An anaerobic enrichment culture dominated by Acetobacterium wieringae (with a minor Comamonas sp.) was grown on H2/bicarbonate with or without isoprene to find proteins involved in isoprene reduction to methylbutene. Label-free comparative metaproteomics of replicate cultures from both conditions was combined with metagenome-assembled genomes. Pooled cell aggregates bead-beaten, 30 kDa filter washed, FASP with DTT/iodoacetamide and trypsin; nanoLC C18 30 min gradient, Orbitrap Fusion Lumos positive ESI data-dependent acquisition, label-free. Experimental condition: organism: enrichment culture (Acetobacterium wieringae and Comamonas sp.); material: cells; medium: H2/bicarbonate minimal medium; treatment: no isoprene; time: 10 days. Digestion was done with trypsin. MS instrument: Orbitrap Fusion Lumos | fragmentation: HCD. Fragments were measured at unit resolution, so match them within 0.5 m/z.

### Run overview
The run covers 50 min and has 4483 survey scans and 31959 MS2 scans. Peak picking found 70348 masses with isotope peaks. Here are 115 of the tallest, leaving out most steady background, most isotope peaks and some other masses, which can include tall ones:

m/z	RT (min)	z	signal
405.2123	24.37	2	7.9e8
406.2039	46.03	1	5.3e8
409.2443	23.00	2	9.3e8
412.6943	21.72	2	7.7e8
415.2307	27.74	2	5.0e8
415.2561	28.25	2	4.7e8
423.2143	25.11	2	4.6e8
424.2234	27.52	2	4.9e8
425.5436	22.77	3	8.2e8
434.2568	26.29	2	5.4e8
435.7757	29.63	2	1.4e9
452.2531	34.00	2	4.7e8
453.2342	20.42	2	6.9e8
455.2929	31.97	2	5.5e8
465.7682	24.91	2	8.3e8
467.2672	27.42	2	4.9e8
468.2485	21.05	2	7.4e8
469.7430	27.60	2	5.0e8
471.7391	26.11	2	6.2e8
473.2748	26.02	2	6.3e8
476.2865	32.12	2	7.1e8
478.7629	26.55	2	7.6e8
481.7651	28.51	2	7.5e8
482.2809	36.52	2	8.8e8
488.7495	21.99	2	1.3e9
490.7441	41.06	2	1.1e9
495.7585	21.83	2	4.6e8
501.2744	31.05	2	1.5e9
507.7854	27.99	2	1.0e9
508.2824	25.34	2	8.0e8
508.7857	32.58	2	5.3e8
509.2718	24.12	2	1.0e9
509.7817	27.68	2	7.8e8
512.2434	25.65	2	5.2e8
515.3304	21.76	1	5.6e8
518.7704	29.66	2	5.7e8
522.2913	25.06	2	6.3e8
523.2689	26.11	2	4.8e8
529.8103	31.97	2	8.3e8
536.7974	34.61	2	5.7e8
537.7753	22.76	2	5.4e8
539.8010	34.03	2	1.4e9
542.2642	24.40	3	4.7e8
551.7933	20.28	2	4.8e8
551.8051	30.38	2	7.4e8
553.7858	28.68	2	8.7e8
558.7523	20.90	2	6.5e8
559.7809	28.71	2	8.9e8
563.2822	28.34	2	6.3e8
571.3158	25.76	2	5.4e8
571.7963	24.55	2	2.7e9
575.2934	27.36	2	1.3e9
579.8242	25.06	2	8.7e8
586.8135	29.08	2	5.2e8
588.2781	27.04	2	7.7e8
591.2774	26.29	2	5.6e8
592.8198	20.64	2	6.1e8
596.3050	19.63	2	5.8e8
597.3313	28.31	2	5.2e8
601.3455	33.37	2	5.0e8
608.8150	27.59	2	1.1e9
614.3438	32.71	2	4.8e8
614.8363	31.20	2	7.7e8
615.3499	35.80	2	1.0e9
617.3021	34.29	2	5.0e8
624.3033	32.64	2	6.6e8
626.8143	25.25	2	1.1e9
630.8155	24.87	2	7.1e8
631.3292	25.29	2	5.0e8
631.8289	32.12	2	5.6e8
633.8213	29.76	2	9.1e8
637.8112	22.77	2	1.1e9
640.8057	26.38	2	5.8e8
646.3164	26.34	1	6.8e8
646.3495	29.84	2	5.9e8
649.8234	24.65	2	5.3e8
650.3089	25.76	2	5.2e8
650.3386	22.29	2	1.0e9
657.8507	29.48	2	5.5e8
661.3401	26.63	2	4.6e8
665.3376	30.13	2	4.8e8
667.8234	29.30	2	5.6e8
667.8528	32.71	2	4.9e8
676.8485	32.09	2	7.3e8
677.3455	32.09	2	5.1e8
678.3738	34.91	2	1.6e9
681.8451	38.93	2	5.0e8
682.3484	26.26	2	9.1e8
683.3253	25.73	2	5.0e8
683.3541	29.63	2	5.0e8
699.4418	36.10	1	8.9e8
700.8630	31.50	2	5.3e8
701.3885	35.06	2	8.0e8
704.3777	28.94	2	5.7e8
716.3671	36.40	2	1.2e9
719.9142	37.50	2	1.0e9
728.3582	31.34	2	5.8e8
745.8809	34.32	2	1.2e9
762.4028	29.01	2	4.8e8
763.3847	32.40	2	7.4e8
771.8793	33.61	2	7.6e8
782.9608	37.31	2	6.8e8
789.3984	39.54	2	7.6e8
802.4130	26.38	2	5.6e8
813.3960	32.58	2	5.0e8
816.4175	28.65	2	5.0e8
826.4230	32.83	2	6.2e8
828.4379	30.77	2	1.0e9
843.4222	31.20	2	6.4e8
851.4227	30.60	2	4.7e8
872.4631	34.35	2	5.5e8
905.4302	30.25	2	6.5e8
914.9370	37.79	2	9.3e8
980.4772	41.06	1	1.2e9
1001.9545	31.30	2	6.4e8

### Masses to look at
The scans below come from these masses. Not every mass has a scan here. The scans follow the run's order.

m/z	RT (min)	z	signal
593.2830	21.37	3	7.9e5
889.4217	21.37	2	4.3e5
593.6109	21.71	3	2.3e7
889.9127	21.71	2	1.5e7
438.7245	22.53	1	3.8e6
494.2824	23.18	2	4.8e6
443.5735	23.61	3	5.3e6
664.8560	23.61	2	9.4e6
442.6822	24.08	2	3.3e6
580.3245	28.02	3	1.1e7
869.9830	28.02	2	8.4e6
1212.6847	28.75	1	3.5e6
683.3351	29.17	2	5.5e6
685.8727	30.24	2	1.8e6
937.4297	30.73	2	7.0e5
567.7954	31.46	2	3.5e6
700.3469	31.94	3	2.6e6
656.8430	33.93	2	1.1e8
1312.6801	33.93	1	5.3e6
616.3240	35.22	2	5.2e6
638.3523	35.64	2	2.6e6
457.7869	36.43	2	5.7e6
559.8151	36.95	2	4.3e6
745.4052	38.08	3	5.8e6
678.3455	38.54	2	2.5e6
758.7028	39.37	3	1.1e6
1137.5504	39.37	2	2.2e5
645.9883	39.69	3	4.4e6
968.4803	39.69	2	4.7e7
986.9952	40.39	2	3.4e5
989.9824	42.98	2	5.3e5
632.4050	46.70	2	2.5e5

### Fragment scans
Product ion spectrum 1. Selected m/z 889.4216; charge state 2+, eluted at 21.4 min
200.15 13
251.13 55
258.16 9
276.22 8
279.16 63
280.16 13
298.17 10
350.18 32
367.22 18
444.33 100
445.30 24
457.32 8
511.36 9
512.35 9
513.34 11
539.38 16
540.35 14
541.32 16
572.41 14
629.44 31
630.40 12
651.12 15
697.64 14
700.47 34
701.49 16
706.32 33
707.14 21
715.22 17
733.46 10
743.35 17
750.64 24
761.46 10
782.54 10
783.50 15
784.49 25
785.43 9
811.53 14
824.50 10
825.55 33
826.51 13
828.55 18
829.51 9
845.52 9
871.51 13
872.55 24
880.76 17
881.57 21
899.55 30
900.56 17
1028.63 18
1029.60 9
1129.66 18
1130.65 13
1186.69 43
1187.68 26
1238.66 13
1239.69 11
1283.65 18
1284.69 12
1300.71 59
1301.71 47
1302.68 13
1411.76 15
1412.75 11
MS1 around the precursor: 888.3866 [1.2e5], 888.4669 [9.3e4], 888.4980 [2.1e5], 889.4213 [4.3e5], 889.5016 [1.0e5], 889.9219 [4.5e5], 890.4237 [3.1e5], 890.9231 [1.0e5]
Fragment matches: {"y2": 276.22, "y4": 444.33, "y5": 572.41, "y6": 629.44, "y7": 700.47, "y8": 828.55, "y9": 899.55, "y10": 1028.63, "y11": 1129.66, "y12": 1186.69, "y13": 1300.71, "y13^2": 651.12, "y14^2": 715.22, "y15^2": 750.64, "b2": 279.16, "b3": 350.18, "y8-NH3": 811.53, "y9-H2O": 881.57, "y13-NH3": 1283.65, "y14-NH3": 1411.76, "a2": 251.13, "parent-H2O^2": 880.76, "y4 13C": 445.30, "y6 13C": 630.40, "y7 13C": 701.49, "y8 13C": 829.51, "y9 13C": 900.56, "y10 13C": 1029.60, "y11 13C": 1130.65, "y12 13C": 1187.68, "y13-NH3 13C": 1284.69, "y13 13C": 1301.71, "y14-NH3 13C": 1412.75}
Call: DYAQNGTEAQAGKPAEK
Estimated confidence: near certain, 99%

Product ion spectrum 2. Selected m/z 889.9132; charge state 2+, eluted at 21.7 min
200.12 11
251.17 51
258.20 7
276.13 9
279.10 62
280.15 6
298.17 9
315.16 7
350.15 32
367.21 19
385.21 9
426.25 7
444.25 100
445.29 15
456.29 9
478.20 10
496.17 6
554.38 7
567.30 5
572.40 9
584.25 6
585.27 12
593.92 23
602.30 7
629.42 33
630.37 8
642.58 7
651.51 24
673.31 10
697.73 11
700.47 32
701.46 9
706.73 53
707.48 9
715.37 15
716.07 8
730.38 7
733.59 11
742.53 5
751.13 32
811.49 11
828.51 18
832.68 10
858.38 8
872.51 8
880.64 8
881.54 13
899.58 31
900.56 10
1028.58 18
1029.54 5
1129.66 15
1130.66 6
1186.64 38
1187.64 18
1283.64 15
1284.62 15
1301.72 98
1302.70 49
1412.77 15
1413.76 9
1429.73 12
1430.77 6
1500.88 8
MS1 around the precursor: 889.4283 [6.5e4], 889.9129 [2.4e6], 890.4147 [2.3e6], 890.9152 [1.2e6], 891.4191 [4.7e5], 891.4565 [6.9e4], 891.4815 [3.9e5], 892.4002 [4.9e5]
Relative to scan 1, this peptide measures about 0.98 Da heavier. Shared peaks include that scan's y8, y9, y10, y11, y12, y13^2, y14^2 and y15^2.
Fragment matches: {"y2": 276.13, "y4": 444.25, "y5": 572.40, "y6": 629.42, "y7": 700.47, "y8": 828.51, "y9": 899.58, "y10": 1028.58, "y11": 1129.66, "y12": 1186.64, "y12^2": 593.92, "y13": 1301.72, "y13^2": 651.51, "y14": 1429.73, "y14^2": 715.37, "y15": 1500.88, "y15^2": 751.13, "y16^2": 832.68, "b2": 279.10, "b3": 350.15, "b4": 478.20, "y2-H2O": 258.20, "y4-H2O": 426.25, "y5-H2O": 554.38, "y8-NH3": 811.49, "y13-H2O": 1283.64, "y13-H2O^2": 642.58, "y14-NH3": 1412.77, "a2": 251.17, "y4 13C": 445.29, "y6 13C": 630.37, "y7 13C": 701.46, "y9 13C": 900.56, "y10 13C": 1029.54, "y11 13C": 1130.66, "y12 13C": 1187.64, "y13 13C": 1302.70, "y14-NH3 13C": 1413.76, "y14 13C": 1430.77}
Call: DYAQN[+0.9840]GTEAQAGKPAEK
Estimated confidence: near certain, 98%

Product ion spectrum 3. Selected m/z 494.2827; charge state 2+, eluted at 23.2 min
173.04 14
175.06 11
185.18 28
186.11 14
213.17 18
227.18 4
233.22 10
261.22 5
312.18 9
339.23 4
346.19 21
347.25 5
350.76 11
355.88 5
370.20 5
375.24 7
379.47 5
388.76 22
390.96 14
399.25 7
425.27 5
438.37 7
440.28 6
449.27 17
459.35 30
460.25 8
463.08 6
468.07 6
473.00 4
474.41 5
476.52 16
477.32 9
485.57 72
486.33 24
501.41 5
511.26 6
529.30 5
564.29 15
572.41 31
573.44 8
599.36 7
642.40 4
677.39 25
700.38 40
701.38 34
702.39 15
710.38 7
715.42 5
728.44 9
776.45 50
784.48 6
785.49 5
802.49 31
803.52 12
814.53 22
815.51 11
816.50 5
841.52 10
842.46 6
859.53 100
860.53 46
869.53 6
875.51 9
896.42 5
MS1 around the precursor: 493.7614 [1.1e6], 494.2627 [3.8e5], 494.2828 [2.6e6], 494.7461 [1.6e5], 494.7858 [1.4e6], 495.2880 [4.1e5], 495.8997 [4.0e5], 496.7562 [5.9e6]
Fragment matches: {"y1": 175.06, "y3": 346.19, "y4": 459.35, "y5": 572.41, "y7": 802.49, "y8": 859.53, "b5": 529.30, "b6": 642.40, "y7-H2O": 784.48, "y8-H2O": 841.52, "b4-NH3": 399.25, "b5-H2O": 511.26, "parent-H2O^2": 485.57, "y4 13C": 460.25, "y5 13C": 573.44, "y7 13C": 803.52, "y8 13C": 860.53}
Call: KGTEIIGNR
Estimated confidence: near certain, 99%

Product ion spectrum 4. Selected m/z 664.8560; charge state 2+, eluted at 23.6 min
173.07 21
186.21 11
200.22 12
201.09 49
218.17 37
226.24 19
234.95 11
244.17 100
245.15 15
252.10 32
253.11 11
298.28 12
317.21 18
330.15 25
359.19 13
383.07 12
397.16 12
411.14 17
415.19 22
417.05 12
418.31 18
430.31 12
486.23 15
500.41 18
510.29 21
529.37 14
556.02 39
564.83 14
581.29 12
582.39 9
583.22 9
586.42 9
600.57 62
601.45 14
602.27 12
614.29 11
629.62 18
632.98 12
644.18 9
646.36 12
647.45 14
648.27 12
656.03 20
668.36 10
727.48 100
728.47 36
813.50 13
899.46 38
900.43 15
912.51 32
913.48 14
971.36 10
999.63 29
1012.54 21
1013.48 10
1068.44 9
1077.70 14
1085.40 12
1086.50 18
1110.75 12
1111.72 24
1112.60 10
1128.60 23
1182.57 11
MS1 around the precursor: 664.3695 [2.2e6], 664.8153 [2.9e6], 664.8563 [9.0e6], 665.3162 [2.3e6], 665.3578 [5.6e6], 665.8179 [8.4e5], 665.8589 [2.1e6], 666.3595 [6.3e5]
Fragment matches: {"y2": 218.17, "y3": 317.21, "y4": 430.31, "y7": 727.48, "y9": 912.51, "y10": 999.63, "y10^2": 500.41, "y11": 1128.60, "y11^2": 564.83, "b2": 201.09, "b3": 330.15, "b4": 417.05, "b9": 899.46, "b10": 1012.54, "b12": 1182.57, "y2-H2O": 200.22, "a2": 173.07, "parent-H2O^2": 656.03, "y7 13C": 728.47, "b9 13C": 900.43, "y9 13C": 913.48, "b10 13C": 1013.48}
Call: AEESGKPAEIVAK
Estimated confidence: near certain, 99%

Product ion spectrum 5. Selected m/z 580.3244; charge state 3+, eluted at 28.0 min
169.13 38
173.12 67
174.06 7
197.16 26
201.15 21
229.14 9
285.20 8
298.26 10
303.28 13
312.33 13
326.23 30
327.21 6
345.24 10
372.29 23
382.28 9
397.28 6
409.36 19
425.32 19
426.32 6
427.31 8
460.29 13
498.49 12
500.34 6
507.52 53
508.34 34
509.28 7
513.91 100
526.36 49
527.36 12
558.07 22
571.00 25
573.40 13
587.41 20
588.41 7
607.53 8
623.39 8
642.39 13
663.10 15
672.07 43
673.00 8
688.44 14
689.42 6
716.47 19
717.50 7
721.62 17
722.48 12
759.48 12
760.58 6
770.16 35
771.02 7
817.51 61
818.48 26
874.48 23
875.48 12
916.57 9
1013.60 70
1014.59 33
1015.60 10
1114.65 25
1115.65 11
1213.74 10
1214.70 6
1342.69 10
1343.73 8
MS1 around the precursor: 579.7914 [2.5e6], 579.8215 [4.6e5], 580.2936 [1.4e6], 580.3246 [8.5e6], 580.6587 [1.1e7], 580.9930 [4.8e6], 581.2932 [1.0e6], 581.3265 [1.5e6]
Fragment matches: {"y3": 372.29, "y4": 500.34, "y5": 587.41, "y6": 716.47, "y7": 817.51, "y7^2": 409.36, "y8": 916.57, "y9": 1013.60, "y9^2": 507.52, "y10": 1114.65, "y10^2": 558.07, "y11": 1213.74, "y12": 1342.69, "y12^2": 672.07, "y13^2": 721.62, "y14^2": 770.16, "y14^3": 513.91, "b2": 201.15, "b3": 298.26, "b4": 397.28, "b5": 526.36, "y12-H2O^2": 663.10, "a2": 173.12, "b5 13C": 527.36, "y5 13C": 588.41, "y6 13C": 717.50, "y7 13C": 818.48, "y9 13C": 1014.59, "y10 13C": 1115.65, "y11 13C": 1214.70, "y12 13C": 1343.73}
Call: TVPVEVTPVTESKPQK
Estimated confidence: near certain, 99%

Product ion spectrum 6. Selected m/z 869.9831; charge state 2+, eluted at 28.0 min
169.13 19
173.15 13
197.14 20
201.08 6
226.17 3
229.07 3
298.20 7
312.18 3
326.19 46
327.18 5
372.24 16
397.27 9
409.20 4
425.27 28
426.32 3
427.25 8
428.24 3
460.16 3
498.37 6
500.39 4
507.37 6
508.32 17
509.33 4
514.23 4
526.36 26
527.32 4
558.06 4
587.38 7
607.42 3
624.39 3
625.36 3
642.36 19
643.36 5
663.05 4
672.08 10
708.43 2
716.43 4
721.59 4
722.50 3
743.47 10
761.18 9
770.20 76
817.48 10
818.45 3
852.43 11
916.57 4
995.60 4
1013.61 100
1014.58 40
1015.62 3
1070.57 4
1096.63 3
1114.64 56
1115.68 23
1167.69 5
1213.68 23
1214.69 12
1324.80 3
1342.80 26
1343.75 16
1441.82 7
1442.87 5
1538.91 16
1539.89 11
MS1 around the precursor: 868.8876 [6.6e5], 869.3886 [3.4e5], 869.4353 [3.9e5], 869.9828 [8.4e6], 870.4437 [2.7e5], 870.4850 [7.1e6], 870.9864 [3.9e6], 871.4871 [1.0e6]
The same neutral mass as scan 5, at another charge and at about the same time. The peaks in common include that scan's y9^2, y10, y10^2, y11, y12, y12^2, y13^2 and y14^2.
Fragment matches: {"y3": 372.24, "y4": 500.39, "y5": 587.38, "y6": 716.43, "y7": 817.48, "y8": 916.57, "y9": 1013.61, "y9^2": 507.37, "y10": 1114.64, "y10^2": 558.06, "y11": 1213.68, "y12": 1342.80, "y12^2": 672.08, "y13": 1441.82, "y13^2": 721.59, "y14": 1538.91, "y14^2": 770.20, "b2": 201.08, "b3": 298.20, "b4": 397.27, "b5": 526.36, "b6": 625.36, "y10-H2O": 1096.63, "y12-H2O": 1324.80, "y14-H2O^2": 761.18, "b5-H2O": 508.32, "b7-H2O": 708.43, "a2": 173.15, "a5": 498.37, "b5 13C": 527.32, "y7 13C": 818.45, "y9 13C": 1014.58, "y10 13C": 1115.68, "y11 13C": 1214.69, "y12 13C": 1343.75, "y13 13C": 1442.87, "y14 13C": 1539.89}
Call: TVPVEVTPVTESKPQK
Estimated confidence: near certain, 99%

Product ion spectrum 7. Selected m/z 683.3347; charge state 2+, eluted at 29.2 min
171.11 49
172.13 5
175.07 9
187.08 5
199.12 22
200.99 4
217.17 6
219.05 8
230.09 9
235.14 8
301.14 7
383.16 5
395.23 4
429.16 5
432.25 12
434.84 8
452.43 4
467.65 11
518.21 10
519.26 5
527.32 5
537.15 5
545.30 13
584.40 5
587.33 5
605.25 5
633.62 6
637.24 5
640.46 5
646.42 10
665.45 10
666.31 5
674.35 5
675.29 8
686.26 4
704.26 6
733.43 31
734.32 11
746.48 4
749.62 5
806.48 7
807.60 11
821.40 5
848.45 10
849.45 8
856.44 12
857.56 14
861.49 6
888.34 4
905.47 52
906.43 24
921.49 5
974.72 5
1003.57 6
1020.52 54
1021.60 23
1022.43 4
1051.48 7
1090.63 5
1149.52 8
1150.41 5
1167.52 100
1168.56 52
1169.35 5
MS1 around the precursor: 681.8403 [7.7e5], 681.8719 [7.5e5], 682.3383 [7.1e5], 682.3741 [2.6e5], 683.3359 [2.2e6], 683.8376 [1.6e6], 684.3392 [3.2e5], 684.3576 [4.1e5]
Fragment matches: {"y1": 175.07, "y3": 432.25, "y4": 545.30, "y5": 646.42, "y6": 733.43, "y7": 848.45, "y8": 905.47, "y9": 1020.52, "y10": 1167.52, "y10^2": 584.40, "b2": 199.12, "b5": 518.21, "b8": 821.40, "y4-H2O": 527.32, "y8-NH3": 888.34, "y10-H2O": 1149.52, "a2": 171.11, "parent-H2O^2": 674.35, "y6 13C": 734.32, "y8 13C": 906.43, "y9 13C": 1021.60, "y10-H2O 13C": 1150.41, "y10 13C": 1168.56}
Call: VVFDGDSTIQER
Estimated confidence: near certain, 99%

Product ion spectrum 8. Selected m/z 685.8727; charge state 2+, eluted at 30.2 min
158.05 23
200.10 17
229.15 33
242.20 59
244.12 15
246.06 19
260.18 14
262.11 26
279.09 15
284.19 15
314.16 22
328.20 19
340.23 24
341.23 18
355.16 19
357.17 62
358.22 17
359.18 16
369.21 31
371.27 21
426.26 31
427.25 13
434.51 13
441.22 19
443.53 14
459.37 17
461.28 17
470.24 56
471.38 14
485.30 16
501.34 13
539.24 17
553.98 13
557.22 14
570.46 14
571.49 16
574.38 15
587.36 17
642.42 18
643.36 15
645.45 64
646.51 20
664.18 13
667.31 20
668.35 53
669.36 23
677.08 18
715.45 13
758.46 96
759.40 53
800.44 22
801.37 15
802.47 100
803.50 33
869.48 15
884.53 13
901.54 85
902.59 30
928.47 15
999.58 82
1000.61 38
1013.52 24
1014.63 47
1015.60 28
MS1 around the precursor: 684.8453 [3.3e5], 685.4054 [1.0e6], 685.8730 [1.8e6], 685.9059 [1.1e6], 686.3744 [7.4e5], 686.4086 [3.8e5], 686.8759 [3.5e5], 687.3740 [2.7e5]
Fragment matches: {"y2": 260.18, "y4": 459.37, "y5": 587.36, "y6": 715.45, "y7": 802.47, "y8": 901.54, "y9": 1014.63, "b1": 158.05, "b2": 229.15, "b3": 357.17, "b4": 470.24, "y2-H2O": 242.20, "y3-NH3": 371.27, "y4-H2O": 441.22, "b3-NH3": 340.23, "y8-NH3 or a8": 884.53, "parent-H2O^2": 677.08, "b3 13C": 358.22, "b4 13C": 471.38, "y7 13C": 803.50, "y8 13C": 902.59, "y9 13C": 1015.60}
Call: [+43.0058]-NAQLVSQQAQLK
Estimated confidence: very likely, 90%

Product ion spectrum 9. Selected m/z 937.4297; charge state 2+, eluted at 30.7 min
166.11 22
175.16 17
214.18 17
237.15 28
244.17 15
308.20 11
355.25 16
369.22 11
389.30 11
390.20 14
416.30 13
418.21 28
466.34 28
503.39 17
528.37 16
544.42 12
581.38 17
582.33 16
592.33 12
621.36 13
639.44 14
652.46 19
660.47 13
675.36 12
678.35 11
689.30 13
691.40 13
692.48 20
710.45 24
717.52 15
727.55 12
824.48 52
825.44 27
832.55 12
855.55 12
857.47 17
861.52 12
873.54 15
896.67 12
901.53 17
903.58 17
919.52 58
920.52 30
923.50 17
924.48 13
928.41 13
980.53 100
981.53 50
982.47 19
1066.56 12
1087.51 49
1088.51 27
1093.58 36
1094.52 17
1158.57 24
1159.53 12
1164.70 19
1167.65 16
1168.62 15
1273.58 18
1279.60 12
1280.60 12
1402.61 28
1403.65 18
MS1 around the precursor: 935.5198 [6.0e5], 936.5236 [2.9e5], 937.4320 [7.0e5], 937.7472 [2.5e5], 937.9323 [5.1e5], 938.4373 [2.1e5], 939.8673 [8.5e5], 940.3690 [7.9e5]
Fragment matches: {"y1": 175.16, "y4": 503.39, "y6": 675.36, "y7": 861.52, "y9": 1087.51, "y9^2": 544.42, "y10": 1158.57, "y11": 1273.58, "y12": 1402.61, "b4-H2O": 355.25, "a3": 244.17, "parent-H2O^2": 928.41, "y9 13C": 1088.51, "y10 13C": 1159.53, "y12 13C": 1403.65}
Call: AVTTVEDAPEWGDQEAR
Estimated confidence: near certain, 99%

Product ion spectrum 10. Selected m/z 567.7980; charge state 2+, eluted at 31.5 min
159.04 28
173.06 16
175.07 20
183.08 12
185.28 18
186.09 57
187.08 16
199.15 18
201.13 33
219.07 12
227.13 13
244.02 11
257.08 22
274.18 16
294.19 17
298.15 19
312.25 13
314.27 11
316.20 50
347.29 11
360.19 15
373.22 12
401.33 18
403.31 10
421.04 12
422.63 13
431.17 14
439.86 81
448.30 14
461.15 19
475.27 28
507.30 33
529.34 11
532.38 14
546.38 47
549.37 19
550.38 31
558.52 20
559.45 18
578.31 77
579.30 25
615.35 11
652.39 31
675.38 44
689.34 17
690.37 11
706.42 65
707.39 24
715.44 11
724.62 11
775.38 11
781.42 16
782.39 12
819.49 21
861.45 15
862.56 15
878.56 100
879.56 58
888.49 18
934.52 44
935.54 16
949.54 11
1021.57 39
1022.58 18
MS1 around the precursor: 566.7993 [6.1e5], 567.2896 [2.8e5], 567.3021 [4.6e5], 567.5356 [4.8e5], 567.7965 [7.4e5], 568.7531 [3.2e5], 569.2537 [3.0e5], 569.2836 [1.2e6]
Fragment matches: {"y1": 175.07, "y3": 360.19, "y4": 507.30, "y5": 578.31, "y6": 706.42, "y7": 819.49, "y8": 934.52, "y9": 1021.57, "b2": 201.13, "b3": 316.20, "b7": 775.38, "y6-NH3": 689.34, "b2-H2O": 183.08, "b3-H2O": 298.15, "a5": 529.34, "y5 13C": 579.30, "y6 13C": 707.39, "y8 13C": 935.54, "y9 13C": 1022.58}
Call: LSDLQAFANR
Estimated confidence: near certain, 99%

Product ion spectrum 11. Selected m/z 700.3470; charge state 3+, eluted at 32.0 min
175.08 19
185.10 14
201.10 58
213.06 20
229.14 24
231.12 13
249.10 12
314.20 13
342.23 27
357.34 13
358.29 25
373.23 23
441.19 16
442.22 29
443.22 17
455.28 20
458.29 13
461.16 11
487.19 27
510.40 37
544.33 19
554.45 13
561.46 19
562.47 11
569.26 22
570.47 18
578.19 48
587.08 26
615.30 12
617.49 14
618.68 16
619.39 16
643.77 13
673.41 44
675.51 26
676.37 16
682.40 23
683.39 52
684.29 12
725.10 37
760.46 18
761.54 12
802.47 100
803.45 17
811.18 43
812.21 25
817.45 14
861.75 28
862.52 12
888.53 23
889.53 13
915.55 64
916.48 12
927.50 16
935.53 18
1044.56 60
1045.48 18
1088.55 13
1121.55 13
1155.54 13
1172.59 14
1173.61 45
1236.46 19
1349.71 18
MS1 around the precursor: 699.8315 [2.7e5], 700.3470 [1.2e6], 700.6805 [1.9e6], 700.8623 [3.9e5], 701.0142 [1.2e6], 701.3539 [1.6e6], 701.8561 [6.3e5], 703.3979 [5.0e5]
Fragment matches: {"y9": 927.50, "y11": 1121.55, "y11^2": 561.46, "y12": 1236.46, "y12^2": 618.68, "y13": 1349.71, "y13^2": 675.51, "y14^2": 725.10, "y15^2": 760.46, "y16^2": 811.18, "y17^2": 861.75, "b2": 231.12, "b11": 1172.59, "b11^2": 587.08, "y2-NH3": 201.10, "y3-NH3": 314.20, "b2-H2O": 213.06, "b4-H2O": 461.16}
Call: ETFTTAVIDGHDGMGHVIAK
Estimated confidence: near certain, 99%

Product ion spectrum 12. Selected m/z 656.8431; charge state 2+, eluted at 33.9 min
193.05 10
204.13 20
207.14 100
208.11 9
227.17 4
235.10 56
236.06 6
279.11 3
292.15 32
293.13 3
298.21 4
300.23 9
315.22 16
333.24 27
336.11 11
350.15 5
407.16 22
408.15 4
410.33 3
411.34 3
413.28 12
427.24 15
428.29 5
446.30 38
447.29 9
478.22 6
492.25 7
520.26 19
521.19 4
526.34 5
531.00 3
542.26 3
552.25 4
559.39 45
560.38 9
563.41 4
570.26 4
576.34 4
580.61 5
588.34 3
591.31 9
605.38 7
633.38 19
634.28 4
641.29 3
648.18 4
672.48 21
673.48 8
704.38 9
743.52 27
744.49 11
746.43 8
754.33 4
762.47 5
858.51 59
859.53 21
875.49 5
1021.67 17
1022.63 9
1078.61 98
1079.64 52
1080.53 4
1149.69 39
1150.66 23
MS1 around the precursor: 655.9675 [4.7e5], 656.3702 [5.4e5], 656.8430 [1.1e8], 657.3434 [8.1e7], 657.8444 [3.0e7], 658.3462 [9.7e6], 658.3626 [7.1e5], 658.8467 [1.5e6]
Fragment matches: {"y2": 204.13, "y3": 333.24, "y4": 446.30, "y5": 559.39, "y6": 672.48, "y7": 743.52, "y8": 858.51, "y9": 1021.67, "y10": 1078.61, "y11": 1149.69, "b2": 235.10, "b3": 292.15, "b5": 570.26, "b6": 641.29, "b7": 754.33, "y3-H2O": 315.22, "b5-H2O": 552.25, "a2": 207.14, "a4": 427.24, "y4 13C": 447.29, "y5 13C": 560.38, "y6 13C": 673.48, "y7 13C": 744.49, "y8 13C": 859.53, "y9 13C": 1022.63, "y10 13C": 1079.64, "y11 13C": 1150.66}
Call: YAGYDAIIIEGK
Estimated confidence: near certain, 99%

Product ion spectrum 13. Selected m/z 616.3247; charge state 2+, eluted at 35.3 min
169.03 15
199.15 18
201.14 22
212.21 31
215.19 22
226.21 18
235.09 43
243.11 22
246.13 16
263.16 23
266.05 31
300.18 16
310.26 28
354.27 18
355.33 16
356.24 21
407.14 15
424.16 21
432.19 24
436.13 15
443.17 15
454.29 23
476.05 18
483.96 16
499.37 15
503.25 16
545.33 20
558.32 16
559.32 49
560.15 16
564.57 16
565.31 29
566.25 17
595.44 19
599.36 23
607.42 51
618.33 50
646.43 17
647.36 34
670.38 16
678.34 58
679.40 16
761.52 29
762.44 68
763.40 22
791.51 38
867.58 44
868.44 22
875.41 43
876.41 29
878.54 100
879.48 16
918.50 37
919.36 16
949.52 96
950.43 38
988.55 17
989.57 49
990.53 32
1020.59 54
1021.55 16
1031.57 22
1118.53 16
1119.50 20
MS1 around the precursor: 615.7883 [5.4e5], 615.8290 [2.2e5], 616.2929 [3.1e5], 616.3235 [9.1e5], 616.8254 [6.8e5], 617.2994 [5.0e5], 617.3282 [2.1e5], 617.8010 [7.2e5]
Fragment matches: {"y3": 436.13, "y4": 565.31, "y5": 678.34, "y6": 791.51, "y7": 878.54, "y8": 949.52, "y9": 1020.59, "y10^2": 559.32, "b2": 212.21, "b4": 354.27, "b5-NH3": 424.16, "parent-H2O^2": 607.42, "y5 13C": 679.40, "y7 13C": 879.48, "y8 13C": 950.43, "y9 13C": 1021.55}
Call: NPAASLLEFNR
Estimated confidence: near certain, 99%

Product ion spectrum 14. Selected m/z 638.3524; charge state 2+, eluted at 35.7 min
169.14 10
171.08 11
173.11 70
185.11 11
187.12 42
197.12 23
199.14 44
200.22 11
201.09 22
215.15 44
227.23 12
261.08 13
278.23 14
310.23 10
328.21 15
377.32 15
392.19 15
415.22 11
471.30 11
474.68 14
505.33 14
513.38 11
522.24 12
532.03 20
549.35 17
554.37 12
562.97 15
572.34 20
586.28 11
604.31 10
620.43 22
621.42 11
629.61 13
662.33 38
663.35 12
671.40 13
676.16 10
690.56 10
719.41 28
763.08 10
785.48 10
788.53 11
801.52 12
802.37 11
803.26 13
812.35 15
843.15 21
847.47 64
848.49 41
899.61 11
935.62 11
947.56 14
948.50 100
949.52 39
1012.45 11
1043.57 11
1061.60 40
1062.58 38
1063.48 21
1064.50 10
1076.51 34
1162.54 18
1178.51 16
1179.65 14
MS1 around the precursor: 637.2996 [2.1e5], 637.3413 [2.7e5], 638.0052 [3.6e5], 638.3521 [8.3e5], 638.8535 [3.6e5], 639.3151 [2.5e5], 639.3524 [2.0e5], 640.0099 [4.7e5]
Fragment matches: {"y2": 278.23, "y3": 377.32, "y5": 549.35, "y6": 662.33, "y8": 847.47, "y9": 948.50, "y10": 1061.60, "y11": 1162.54, "b2": 215.15, "b3": 328.21, "b9": 899.61, "y10-H2O": 1043.57, "b2-H2O": 197.12, "b3-H2O": 310.23, "a2": 187.12, "parent-H2O^2": 629.61, "y6 13C": 663.35, "y8 13C": 848.49, "y9 13C": 949.52}
Call: LTLTGQLGDVMK
Estimated confidence: near certain, 99%

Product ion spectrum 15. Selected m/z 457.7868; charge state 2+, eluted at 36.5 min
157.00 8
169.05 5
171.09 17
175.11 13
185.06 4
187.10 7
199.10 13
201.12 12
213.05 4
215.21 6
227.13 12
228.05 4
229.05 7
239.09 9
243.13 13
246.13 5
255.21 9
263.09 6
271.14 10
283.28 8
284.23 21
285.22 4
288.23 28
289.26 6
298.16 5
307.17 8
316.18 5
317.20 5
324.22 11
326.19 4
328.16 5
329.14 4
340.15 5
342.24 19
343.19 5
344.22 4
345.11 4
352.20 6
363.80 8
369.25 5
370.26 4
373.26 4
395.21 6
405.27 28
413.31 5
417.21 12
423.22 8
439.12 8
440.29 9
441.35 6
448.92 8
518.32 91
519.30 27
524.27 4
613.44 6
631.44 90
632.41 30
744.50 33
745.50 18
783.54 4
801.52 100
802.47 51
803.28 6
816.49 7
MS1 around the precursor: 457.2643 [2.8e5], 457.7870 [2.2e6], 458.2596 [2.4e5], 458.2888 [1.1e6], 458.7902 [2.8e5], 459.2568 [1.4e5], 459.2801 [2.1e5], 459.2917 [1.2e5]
Fragment matches: {"y1": 175.11, "y2": 288.23, "y3": 417.21, "y4": 518.32, "y5": 631.44, "y5^2": 316.18, "y6": 744.50, "y7": 801.52, "b2": 171.09, "b3": 284.23, "y2-NH3": 271.14, "y5-H2O": 613.44, "y6-H2O^2": 363.80, "y7-H2O": 783.54, "y4 13C": 519.30, "y5 13C": 632.41, "y6 13C": 745.50, "y7 13C": 802.47}
Call: LGLLTELR
Estimated confidence: near certain, 99%

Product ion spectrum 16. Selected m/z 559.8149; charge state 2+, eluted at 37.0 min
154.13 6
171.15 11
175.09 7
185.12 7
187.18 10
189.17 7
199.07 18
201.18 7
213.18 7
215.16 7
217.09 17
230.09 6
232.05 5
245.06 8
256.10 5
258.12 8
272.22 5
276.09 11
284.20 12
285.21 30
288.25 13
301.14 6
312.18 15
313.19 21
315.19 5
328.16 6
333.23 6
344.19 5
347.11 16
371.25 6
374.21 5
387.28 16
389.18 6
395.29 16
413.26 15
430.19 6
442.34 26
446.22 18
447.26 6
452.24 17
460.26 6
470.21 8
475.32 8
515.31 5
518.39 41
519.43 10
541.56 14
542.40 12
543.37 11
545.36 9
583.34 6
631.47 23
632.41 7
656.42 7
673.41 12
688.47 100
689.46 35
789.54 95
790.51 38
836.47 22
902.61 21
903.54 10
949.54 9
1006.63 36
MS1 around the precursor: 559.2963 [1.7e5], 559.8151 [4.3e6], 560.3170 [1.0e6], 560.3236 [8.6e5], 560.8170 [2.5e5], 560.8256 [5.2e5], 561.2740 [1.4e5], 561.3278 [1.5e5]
Fragment matches: {"y1": 175.09, "y2": 288.25, "y3": 387.28, "y4": 518.39, "y5": 631.47, "y6": 688.47, "y7": 789.54, "y7^2": 395.29, "y8": 902.61, "b2": 217.09, "b2-H2O": 199.07, "b3-H2O": 312.18, "b3-NH3": 313.19, "b4-H2O": 413.26, "b5-H2O": 470.21, "b6-H2O": 583.34, "a2": 189.17, "a5": 460.26, "y4 13C": 519.43, "y5 13C": 632.41, "y6 13C": 689.46, "y7 13C": 790.51, "y8 13C": 903.54}
Call: ESLTGLMVIR
Estimated confidence: near certain, 99%

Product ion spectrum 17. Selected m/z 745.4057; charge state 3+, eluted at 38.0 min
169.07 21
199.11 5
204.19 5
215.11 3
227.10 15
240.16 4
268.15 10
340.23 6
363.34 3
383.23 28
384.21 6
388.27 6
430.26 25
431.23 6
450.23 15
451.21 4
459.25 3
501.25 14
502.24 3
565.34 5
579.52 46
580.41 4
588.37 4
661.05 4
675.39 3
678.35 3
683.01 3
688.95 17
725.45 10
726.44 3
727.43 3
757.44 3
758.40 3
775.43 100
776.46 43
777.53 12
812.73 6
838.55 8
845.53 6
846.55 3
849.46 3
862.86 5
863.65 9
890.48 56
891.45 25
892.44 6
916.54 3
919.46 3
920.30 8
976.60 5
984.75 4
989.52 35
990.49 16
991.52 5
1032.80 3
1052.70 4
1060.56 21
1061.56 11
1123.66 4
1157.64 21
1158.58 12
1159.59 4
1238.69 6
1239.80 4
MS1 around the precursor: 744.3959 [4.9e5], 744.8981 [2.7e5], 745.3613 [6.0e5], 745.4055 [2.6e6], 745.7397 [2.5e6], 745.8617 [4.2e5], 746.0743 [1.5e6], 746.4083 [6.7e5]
Fragment matches: {"y2": 204.19, "y4": 388.27, "y5": 459.25, "y6": 588.37, "y7": 725.45, "y7^2": 363.34, "y8": 838.55, "y10": 1052.70, "y11": 1123.66, "y12": 1238.69, "y16^2": 812.73, "y18^2": 919.46, "y20^2": 1032.80, "y20^3": 688.95, "b3": 268.15, "a3": 240.16, "y7 13C": 726.44, "y12 13C": 1239.80}
Call: AVPEITANSLDATLIHEAAIGK
Estimated confidence: very likely, 90%

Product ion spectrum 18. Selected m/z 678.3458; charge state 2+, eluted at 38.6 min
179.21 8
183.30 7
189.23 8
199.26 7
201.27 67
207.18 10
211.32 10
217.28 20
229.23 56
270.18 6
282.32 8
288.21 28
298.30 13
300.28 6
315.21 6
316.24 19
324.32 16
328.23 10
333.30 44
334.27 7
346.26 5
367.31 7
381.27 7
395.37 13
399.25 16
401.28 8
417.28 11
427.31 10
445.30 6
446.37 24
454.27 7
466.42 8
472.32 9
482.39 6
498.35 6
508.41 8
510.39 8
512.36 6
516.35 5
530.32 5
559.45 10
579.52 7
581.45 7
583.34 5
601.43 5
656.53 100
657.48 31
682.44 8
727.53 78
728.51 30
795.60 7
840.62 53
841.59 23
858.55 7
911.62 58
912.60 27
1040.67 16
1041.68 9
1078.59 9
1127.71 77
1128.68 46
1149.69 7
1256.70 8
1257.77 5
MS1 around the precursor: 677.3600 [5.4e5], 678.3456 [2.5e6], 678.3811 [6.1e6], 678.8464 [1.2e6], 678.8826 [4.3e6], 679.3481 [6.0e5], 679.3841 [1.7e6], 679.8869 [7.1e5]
Compared with scan 12, the neutral mass is about 43.01 Da heavier. The peaks in common include scan 12's y3, y4, y5, y8, y10 and y11.
Fragment matches: {"y3": 333.30, "y4": 446.37, "y5": 559.45, "y8": 858.55, "y10": 1078.59, "y11": 1149.69, "b1": 207.18, "b4": 498.35, "y3-H2O": 315.21, "y3-NH3": 316.24, "a1": 179.21}
Call: [+43.0058]-YAGYDAIIIEGK
Estimated confidence: very likely, 90%

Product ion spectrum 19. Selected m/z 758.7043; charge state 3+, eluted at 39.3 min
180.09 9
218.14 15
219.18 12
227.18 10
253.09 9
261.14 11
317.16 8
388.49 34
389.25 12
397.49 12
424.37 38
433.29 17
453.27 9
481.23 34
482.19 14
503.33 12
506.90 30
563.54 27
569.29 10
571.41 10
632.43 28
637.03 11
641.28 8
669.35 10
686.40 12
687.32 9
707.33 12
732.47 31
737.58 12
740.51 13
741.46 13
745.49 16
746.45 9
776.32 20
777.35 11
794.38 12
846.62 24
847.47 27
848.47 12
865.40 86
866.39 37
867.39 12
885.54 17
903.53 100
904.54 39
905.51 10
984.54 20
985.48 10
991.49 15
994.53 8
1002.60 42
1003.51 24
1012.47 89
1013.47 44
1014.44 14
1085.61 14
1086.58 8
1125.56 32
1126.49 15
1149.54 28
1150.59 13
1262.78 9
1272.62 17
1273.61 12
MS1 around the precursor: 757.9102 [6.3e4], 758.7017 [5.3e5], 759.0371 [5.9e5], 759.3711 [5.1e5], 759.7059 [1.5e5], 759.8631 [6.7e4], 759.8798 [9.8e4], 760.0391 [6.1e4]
Fragment matches: {"y2": 218.14, "y4": 388.49, "y5": 503.33, "y7": 745.49, "y8": 846.62, "y9": 903.53, "y10": 1002.60, "y11": 1149.54, "y12": 1262.78, "b2": 253.09, "b4": 481.23, "b6": 707.33, "b7": 794.38, "b8": 865.40, "b8^2": 433.29, "b9": 1012.47, "b9^2": 506.90, "b10": 1125.56, "b10^2": 563.54, "b11": 1272.62, "b11^2": 637.03, "b12^2": 686.40, "y9-H2O": 885.54, "b8-H2O": 847.47, "b9-H2O": 994.53, "a4": 453.27, "y3 or y6^2": 317.16, "a9 or y10-H2O": 984.54, "b4 13C": 482.19, "y7 13C": 746.45, "b8-H2O 13C": 848.47, "b8 13C": 866.39, "y9 13C": 904.54, "y10 13C": 1003.51, "b9 13C": 1013.47, "b10 13C": 1126.49, "y11 13C": 1150.59, "b11 13C": 1273.61}
Call: HDDLPESAFLM[+15.9949]VGTIEDAVAK
Estimated confidence: near certain, 99%

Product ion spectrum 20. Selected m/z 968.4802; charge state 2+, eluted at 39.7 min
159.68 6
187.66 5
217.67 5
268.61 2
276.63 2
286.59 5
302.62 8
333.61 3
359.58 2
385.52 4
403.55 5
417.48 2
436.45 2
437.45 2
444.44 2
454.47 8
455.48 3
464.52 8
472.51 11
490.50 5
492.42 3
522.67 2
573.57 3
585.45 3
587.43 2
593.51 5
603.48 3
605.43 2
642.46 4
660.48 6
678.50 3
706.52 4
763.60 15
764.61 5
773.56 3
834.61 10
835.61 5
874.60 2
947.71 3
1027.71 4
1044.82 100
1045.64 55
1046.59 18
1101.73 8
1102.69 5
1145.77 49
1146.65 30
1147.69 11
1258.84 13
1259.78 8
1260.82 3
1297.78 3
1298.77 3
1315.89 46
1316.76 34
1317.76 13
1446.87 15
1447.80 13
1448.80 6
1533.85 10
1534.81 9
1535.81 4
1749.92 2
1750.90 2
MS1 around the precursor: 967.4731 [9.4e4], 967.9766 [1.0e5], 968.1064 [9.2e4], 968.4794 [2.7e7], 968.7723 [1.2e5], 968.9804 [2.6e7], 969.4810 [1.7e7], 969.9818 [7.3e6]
Fragment matches: {"y4": 464.52, "y6": 706.52, "y7": 763.60, "y8": 834.61, "y9": 947.71, "y10": 1044.82, "y11": 1145.77, "y11^2": 573.57, "y12": 1258.84, "y13": 1315.89, "y14": 1446.87, "y15": 1533.85, "y17": 1749.92, "b4": 403.55, "b5": 490.50, "b7": 678.50, "y10-NH3": 1027.71, "y13-H2O": 1297.78, "b4-H2O": 385.52, "b5-H2O": 472.51, "b6-H2O": 603.48, "b7-H2O": 660.48, "b8-H2O": 773.56, "b9-H2O": 874.60, "y7 13C": 764.61, "y8 13C": 835.61, "y10 13C": 1045.64, "y11 13C": 1146.65, "y12 13C": 1259.78, "y13 13C": 1316.76, "y14 13C": 1447.80, "y15 13C": 1534.81, "y17 13C": 1750.90}
Call: SVDTSMGLTPLAGLEMGTR
Estimated confidence: near certain, 99%

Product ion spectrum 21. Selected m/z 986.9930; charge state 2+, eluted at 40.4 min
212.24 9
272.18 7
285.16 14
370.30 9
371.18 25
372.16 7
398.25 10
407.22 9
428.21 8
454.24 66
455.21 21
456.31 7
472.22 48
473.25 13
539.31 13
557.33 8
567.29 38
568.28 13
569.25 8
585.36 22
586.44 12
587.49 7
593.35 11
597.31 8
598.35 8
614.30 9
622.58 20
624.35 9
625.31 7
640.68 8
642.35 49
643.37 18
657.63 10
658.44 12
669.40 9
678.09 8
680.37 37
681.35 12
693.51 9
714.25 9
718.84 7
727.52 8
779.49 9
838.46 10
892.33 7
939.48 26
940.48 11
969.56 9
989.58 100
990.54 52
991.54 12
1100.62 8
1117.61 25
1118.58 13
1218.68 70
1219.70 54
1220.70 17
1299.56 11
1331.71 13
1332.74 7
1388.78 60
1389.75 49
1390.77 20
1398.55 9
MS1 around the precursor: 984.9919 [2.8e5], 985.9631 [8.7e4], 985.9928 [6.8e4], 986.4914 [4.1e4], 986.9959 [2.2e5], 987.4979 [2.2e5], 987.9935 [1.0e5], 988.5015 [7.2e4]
Fragment matches: {"y3": 407.22, "y5": 593.35, "y6": 680.37, "y7": 779.49, "y8": 892.33, "y9": 989.58, "y10": 1117.61, "y11": 1218.68, "y12": 1331.71, "y13": 1388.78, "b3": 371.18, "b4": 472.22, "b5": 585.36, "b6": 642.35, "y10-NH3": 1100.62, "b4-H2O": 454.24, "b5-H2O": 567.29, "b6-H2O": 624.35, "b8-H2O": 838.46, "a5": 557.33, "a6": 614.30, "a7": 727.52, "b3 13C": 372.16, "b4 13C": 473.25, "b6 13C": 643.37, "y6 13C": 681.35, "y9 13C": 990.54, "y10 13C": 1118.58, "y11 13C": 1219.70, "y12 13C": 1332.74, "y13 13C": 1389.75}
Call: [-17.0265]-QMQTLGITQPLVSGEMTR
Estimated confidence: near certain, 99%

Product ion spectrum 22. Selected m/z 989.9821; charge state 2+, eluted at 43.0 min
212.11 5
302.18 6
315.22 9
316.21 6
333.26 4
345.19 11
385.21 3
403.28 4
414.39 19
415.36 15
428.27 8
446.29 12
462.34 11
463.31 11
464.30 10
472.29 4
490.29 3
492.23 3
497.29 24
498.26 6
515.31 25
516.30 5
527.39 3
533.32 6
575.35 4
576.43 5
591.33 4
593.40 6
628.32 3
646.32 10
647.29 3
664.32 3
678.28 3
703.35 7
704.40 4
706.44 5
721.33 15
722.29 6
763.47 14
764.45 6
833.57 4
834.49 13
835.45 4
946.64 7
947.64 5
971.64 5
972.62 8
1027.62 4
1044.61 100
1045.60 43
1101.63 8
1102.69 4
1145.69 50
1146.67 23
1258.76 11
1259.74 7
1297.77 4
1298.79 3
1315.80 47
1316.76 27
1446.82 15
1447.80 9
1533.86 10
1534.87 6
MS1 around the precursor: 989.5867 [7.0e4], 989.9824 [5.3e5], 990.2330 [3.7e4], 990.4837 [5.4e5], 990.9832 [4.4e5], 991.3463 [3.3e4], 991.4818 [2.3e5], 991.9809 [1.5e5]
Compared with scan 20, the neutral mass is about 43.00 Da heavier. The peaks in common include that scan's y6, y7, y10, y11, y12, y13, y14 and y15. Moved by the same mass: scan 20's b4 to 446.29, b5 to 533.32, b7 to 721.33.
Fragment matches: {"y3": 333.26, "y4": 464.30, "y5": 593.40, "y6": 706.44, "y7": 763.47, "y10": 1044.61, "y11": 1145.69, "y12": 1258.76, "y13": 1315.80, "y14": 1446.82, "y15": 1533.86, "b3": 345.19, "b4": 446.29, "b5": 533.32, "b6": 664.32, "b7": 721.33, "y3-H2O": 315.22, "y5-H2O": 575.35, "y10-NH3": 1027.62, "y13-H2O": 1297.77, "b2-H2O": 212.11, "b4-H2O": 428.27, "b5-H2O": 515.31, "b6-H2O": 646.32, "b7-H2O": 703.35, "y8 or b8": 834.49, "b7-H2O 13C": 704.40, "b7 13C": 722.29, "y7 13C": 764.45, "y10 13C": 1045.60, "y11 13C": 1146.67, "y12 13C": 1259.74, "y13 13C": 1316.76, "y14 13C": 1447.80, "y15 13C": 1534.87}
Call: [+43.0058]-SVDTSMGLTPLAGLEMGTR
Estimated confidence: very likely, 90%

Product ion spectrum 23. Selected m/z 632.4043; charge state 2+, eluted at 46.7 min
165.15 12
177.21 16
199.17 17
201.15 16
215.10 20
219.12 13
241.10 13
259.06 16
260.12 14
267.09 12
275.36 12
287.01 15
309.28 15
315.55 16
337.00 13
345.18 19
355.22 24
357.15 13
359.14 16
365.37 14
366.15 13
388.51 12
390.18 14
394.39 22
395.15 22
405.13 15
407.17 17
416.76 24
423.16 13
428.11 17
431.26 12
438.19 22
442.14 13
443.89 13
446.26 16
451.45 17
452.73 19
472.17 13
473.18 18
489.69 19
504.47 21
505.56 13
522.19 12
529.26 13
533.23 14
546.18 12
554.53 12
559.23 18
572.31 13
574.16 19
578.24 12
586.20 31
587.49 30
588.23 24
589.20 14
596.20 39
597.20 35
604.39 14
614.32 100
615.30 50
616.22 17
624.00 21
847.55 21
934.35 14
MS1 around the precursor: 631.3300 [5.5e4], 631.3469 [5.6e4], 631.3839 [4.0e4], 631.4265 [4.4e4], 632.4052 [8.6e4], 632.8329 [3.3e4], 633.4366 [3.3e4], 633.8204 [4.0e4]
Fragment matches: nothing assigned
Call: no confident match

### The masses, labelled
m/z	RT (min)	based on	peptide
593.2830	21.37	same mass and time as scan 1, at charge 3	DYAQNGTEAQAGKPAEK
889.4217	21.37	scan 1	DYAQNGTEAQAGKPAEK
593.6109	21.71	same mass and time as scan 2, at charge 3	DYAQN[+0.9840]GTEAQAGKPAEK
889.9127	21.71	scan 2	DYAQN[+0.9840]GTEAQAGKPAEK
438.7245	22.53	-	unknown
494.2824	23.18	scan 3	KGTEIIGNR
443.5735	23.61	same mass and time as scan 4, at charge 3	AEESGKPAEIVAK
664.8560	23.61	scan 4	AEESGKPAEIVAK
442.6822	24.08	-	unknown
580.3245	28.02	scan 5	TVPVEVTPVTESKPQK
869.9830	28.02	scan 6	TVPVEVTPVTESKPQK
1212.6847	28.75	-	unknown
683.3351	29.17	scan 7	VVFDGDSTIQER
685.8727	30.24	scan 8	[+43.0058]-NAQLVSQQAQLK
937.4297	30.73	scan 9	AVTTVEDAPEWGDQEAR
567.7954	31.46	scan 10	LSDLQAFANR
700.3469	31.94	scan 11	ETFTTAVIDGHDGMGHVIAK
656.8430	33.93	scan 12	YAGYDAIIIEGK
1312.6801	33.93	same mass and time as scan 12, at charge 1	YAGYDAIIIEGK
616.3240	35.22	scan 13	NPAASLLEFNR
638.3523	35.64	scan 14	LTLTGQLGDVMK
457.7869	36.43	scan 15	LGLLTELR
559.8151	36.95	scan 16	ESLTGLMVIR
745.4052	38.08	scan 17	AVPEITANSLDATLIHEAAIGK
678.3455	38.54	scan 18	[+43.0058]-YAGYDAIIIEGK
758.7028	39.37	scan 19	HDDLPESAFLM[+15.9949]VGTIEDAVAK
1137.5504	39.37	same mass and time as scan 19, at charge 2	HDDLPESAFLM[+15.9949]VGTIEDAVAK
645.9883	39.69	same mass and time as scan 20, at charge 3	SVDTSMGLTPLAGLEMGTR
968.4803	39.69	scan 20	SVDTSMGLTPLAGLEMGTR
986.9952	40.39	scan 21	[-17.0265]-QMQTLGITQPLVSGEMTR
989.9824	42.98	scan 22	[+43.0058]-SVDTSMGLTPLAGLEMGTR
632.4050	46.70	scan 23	unknown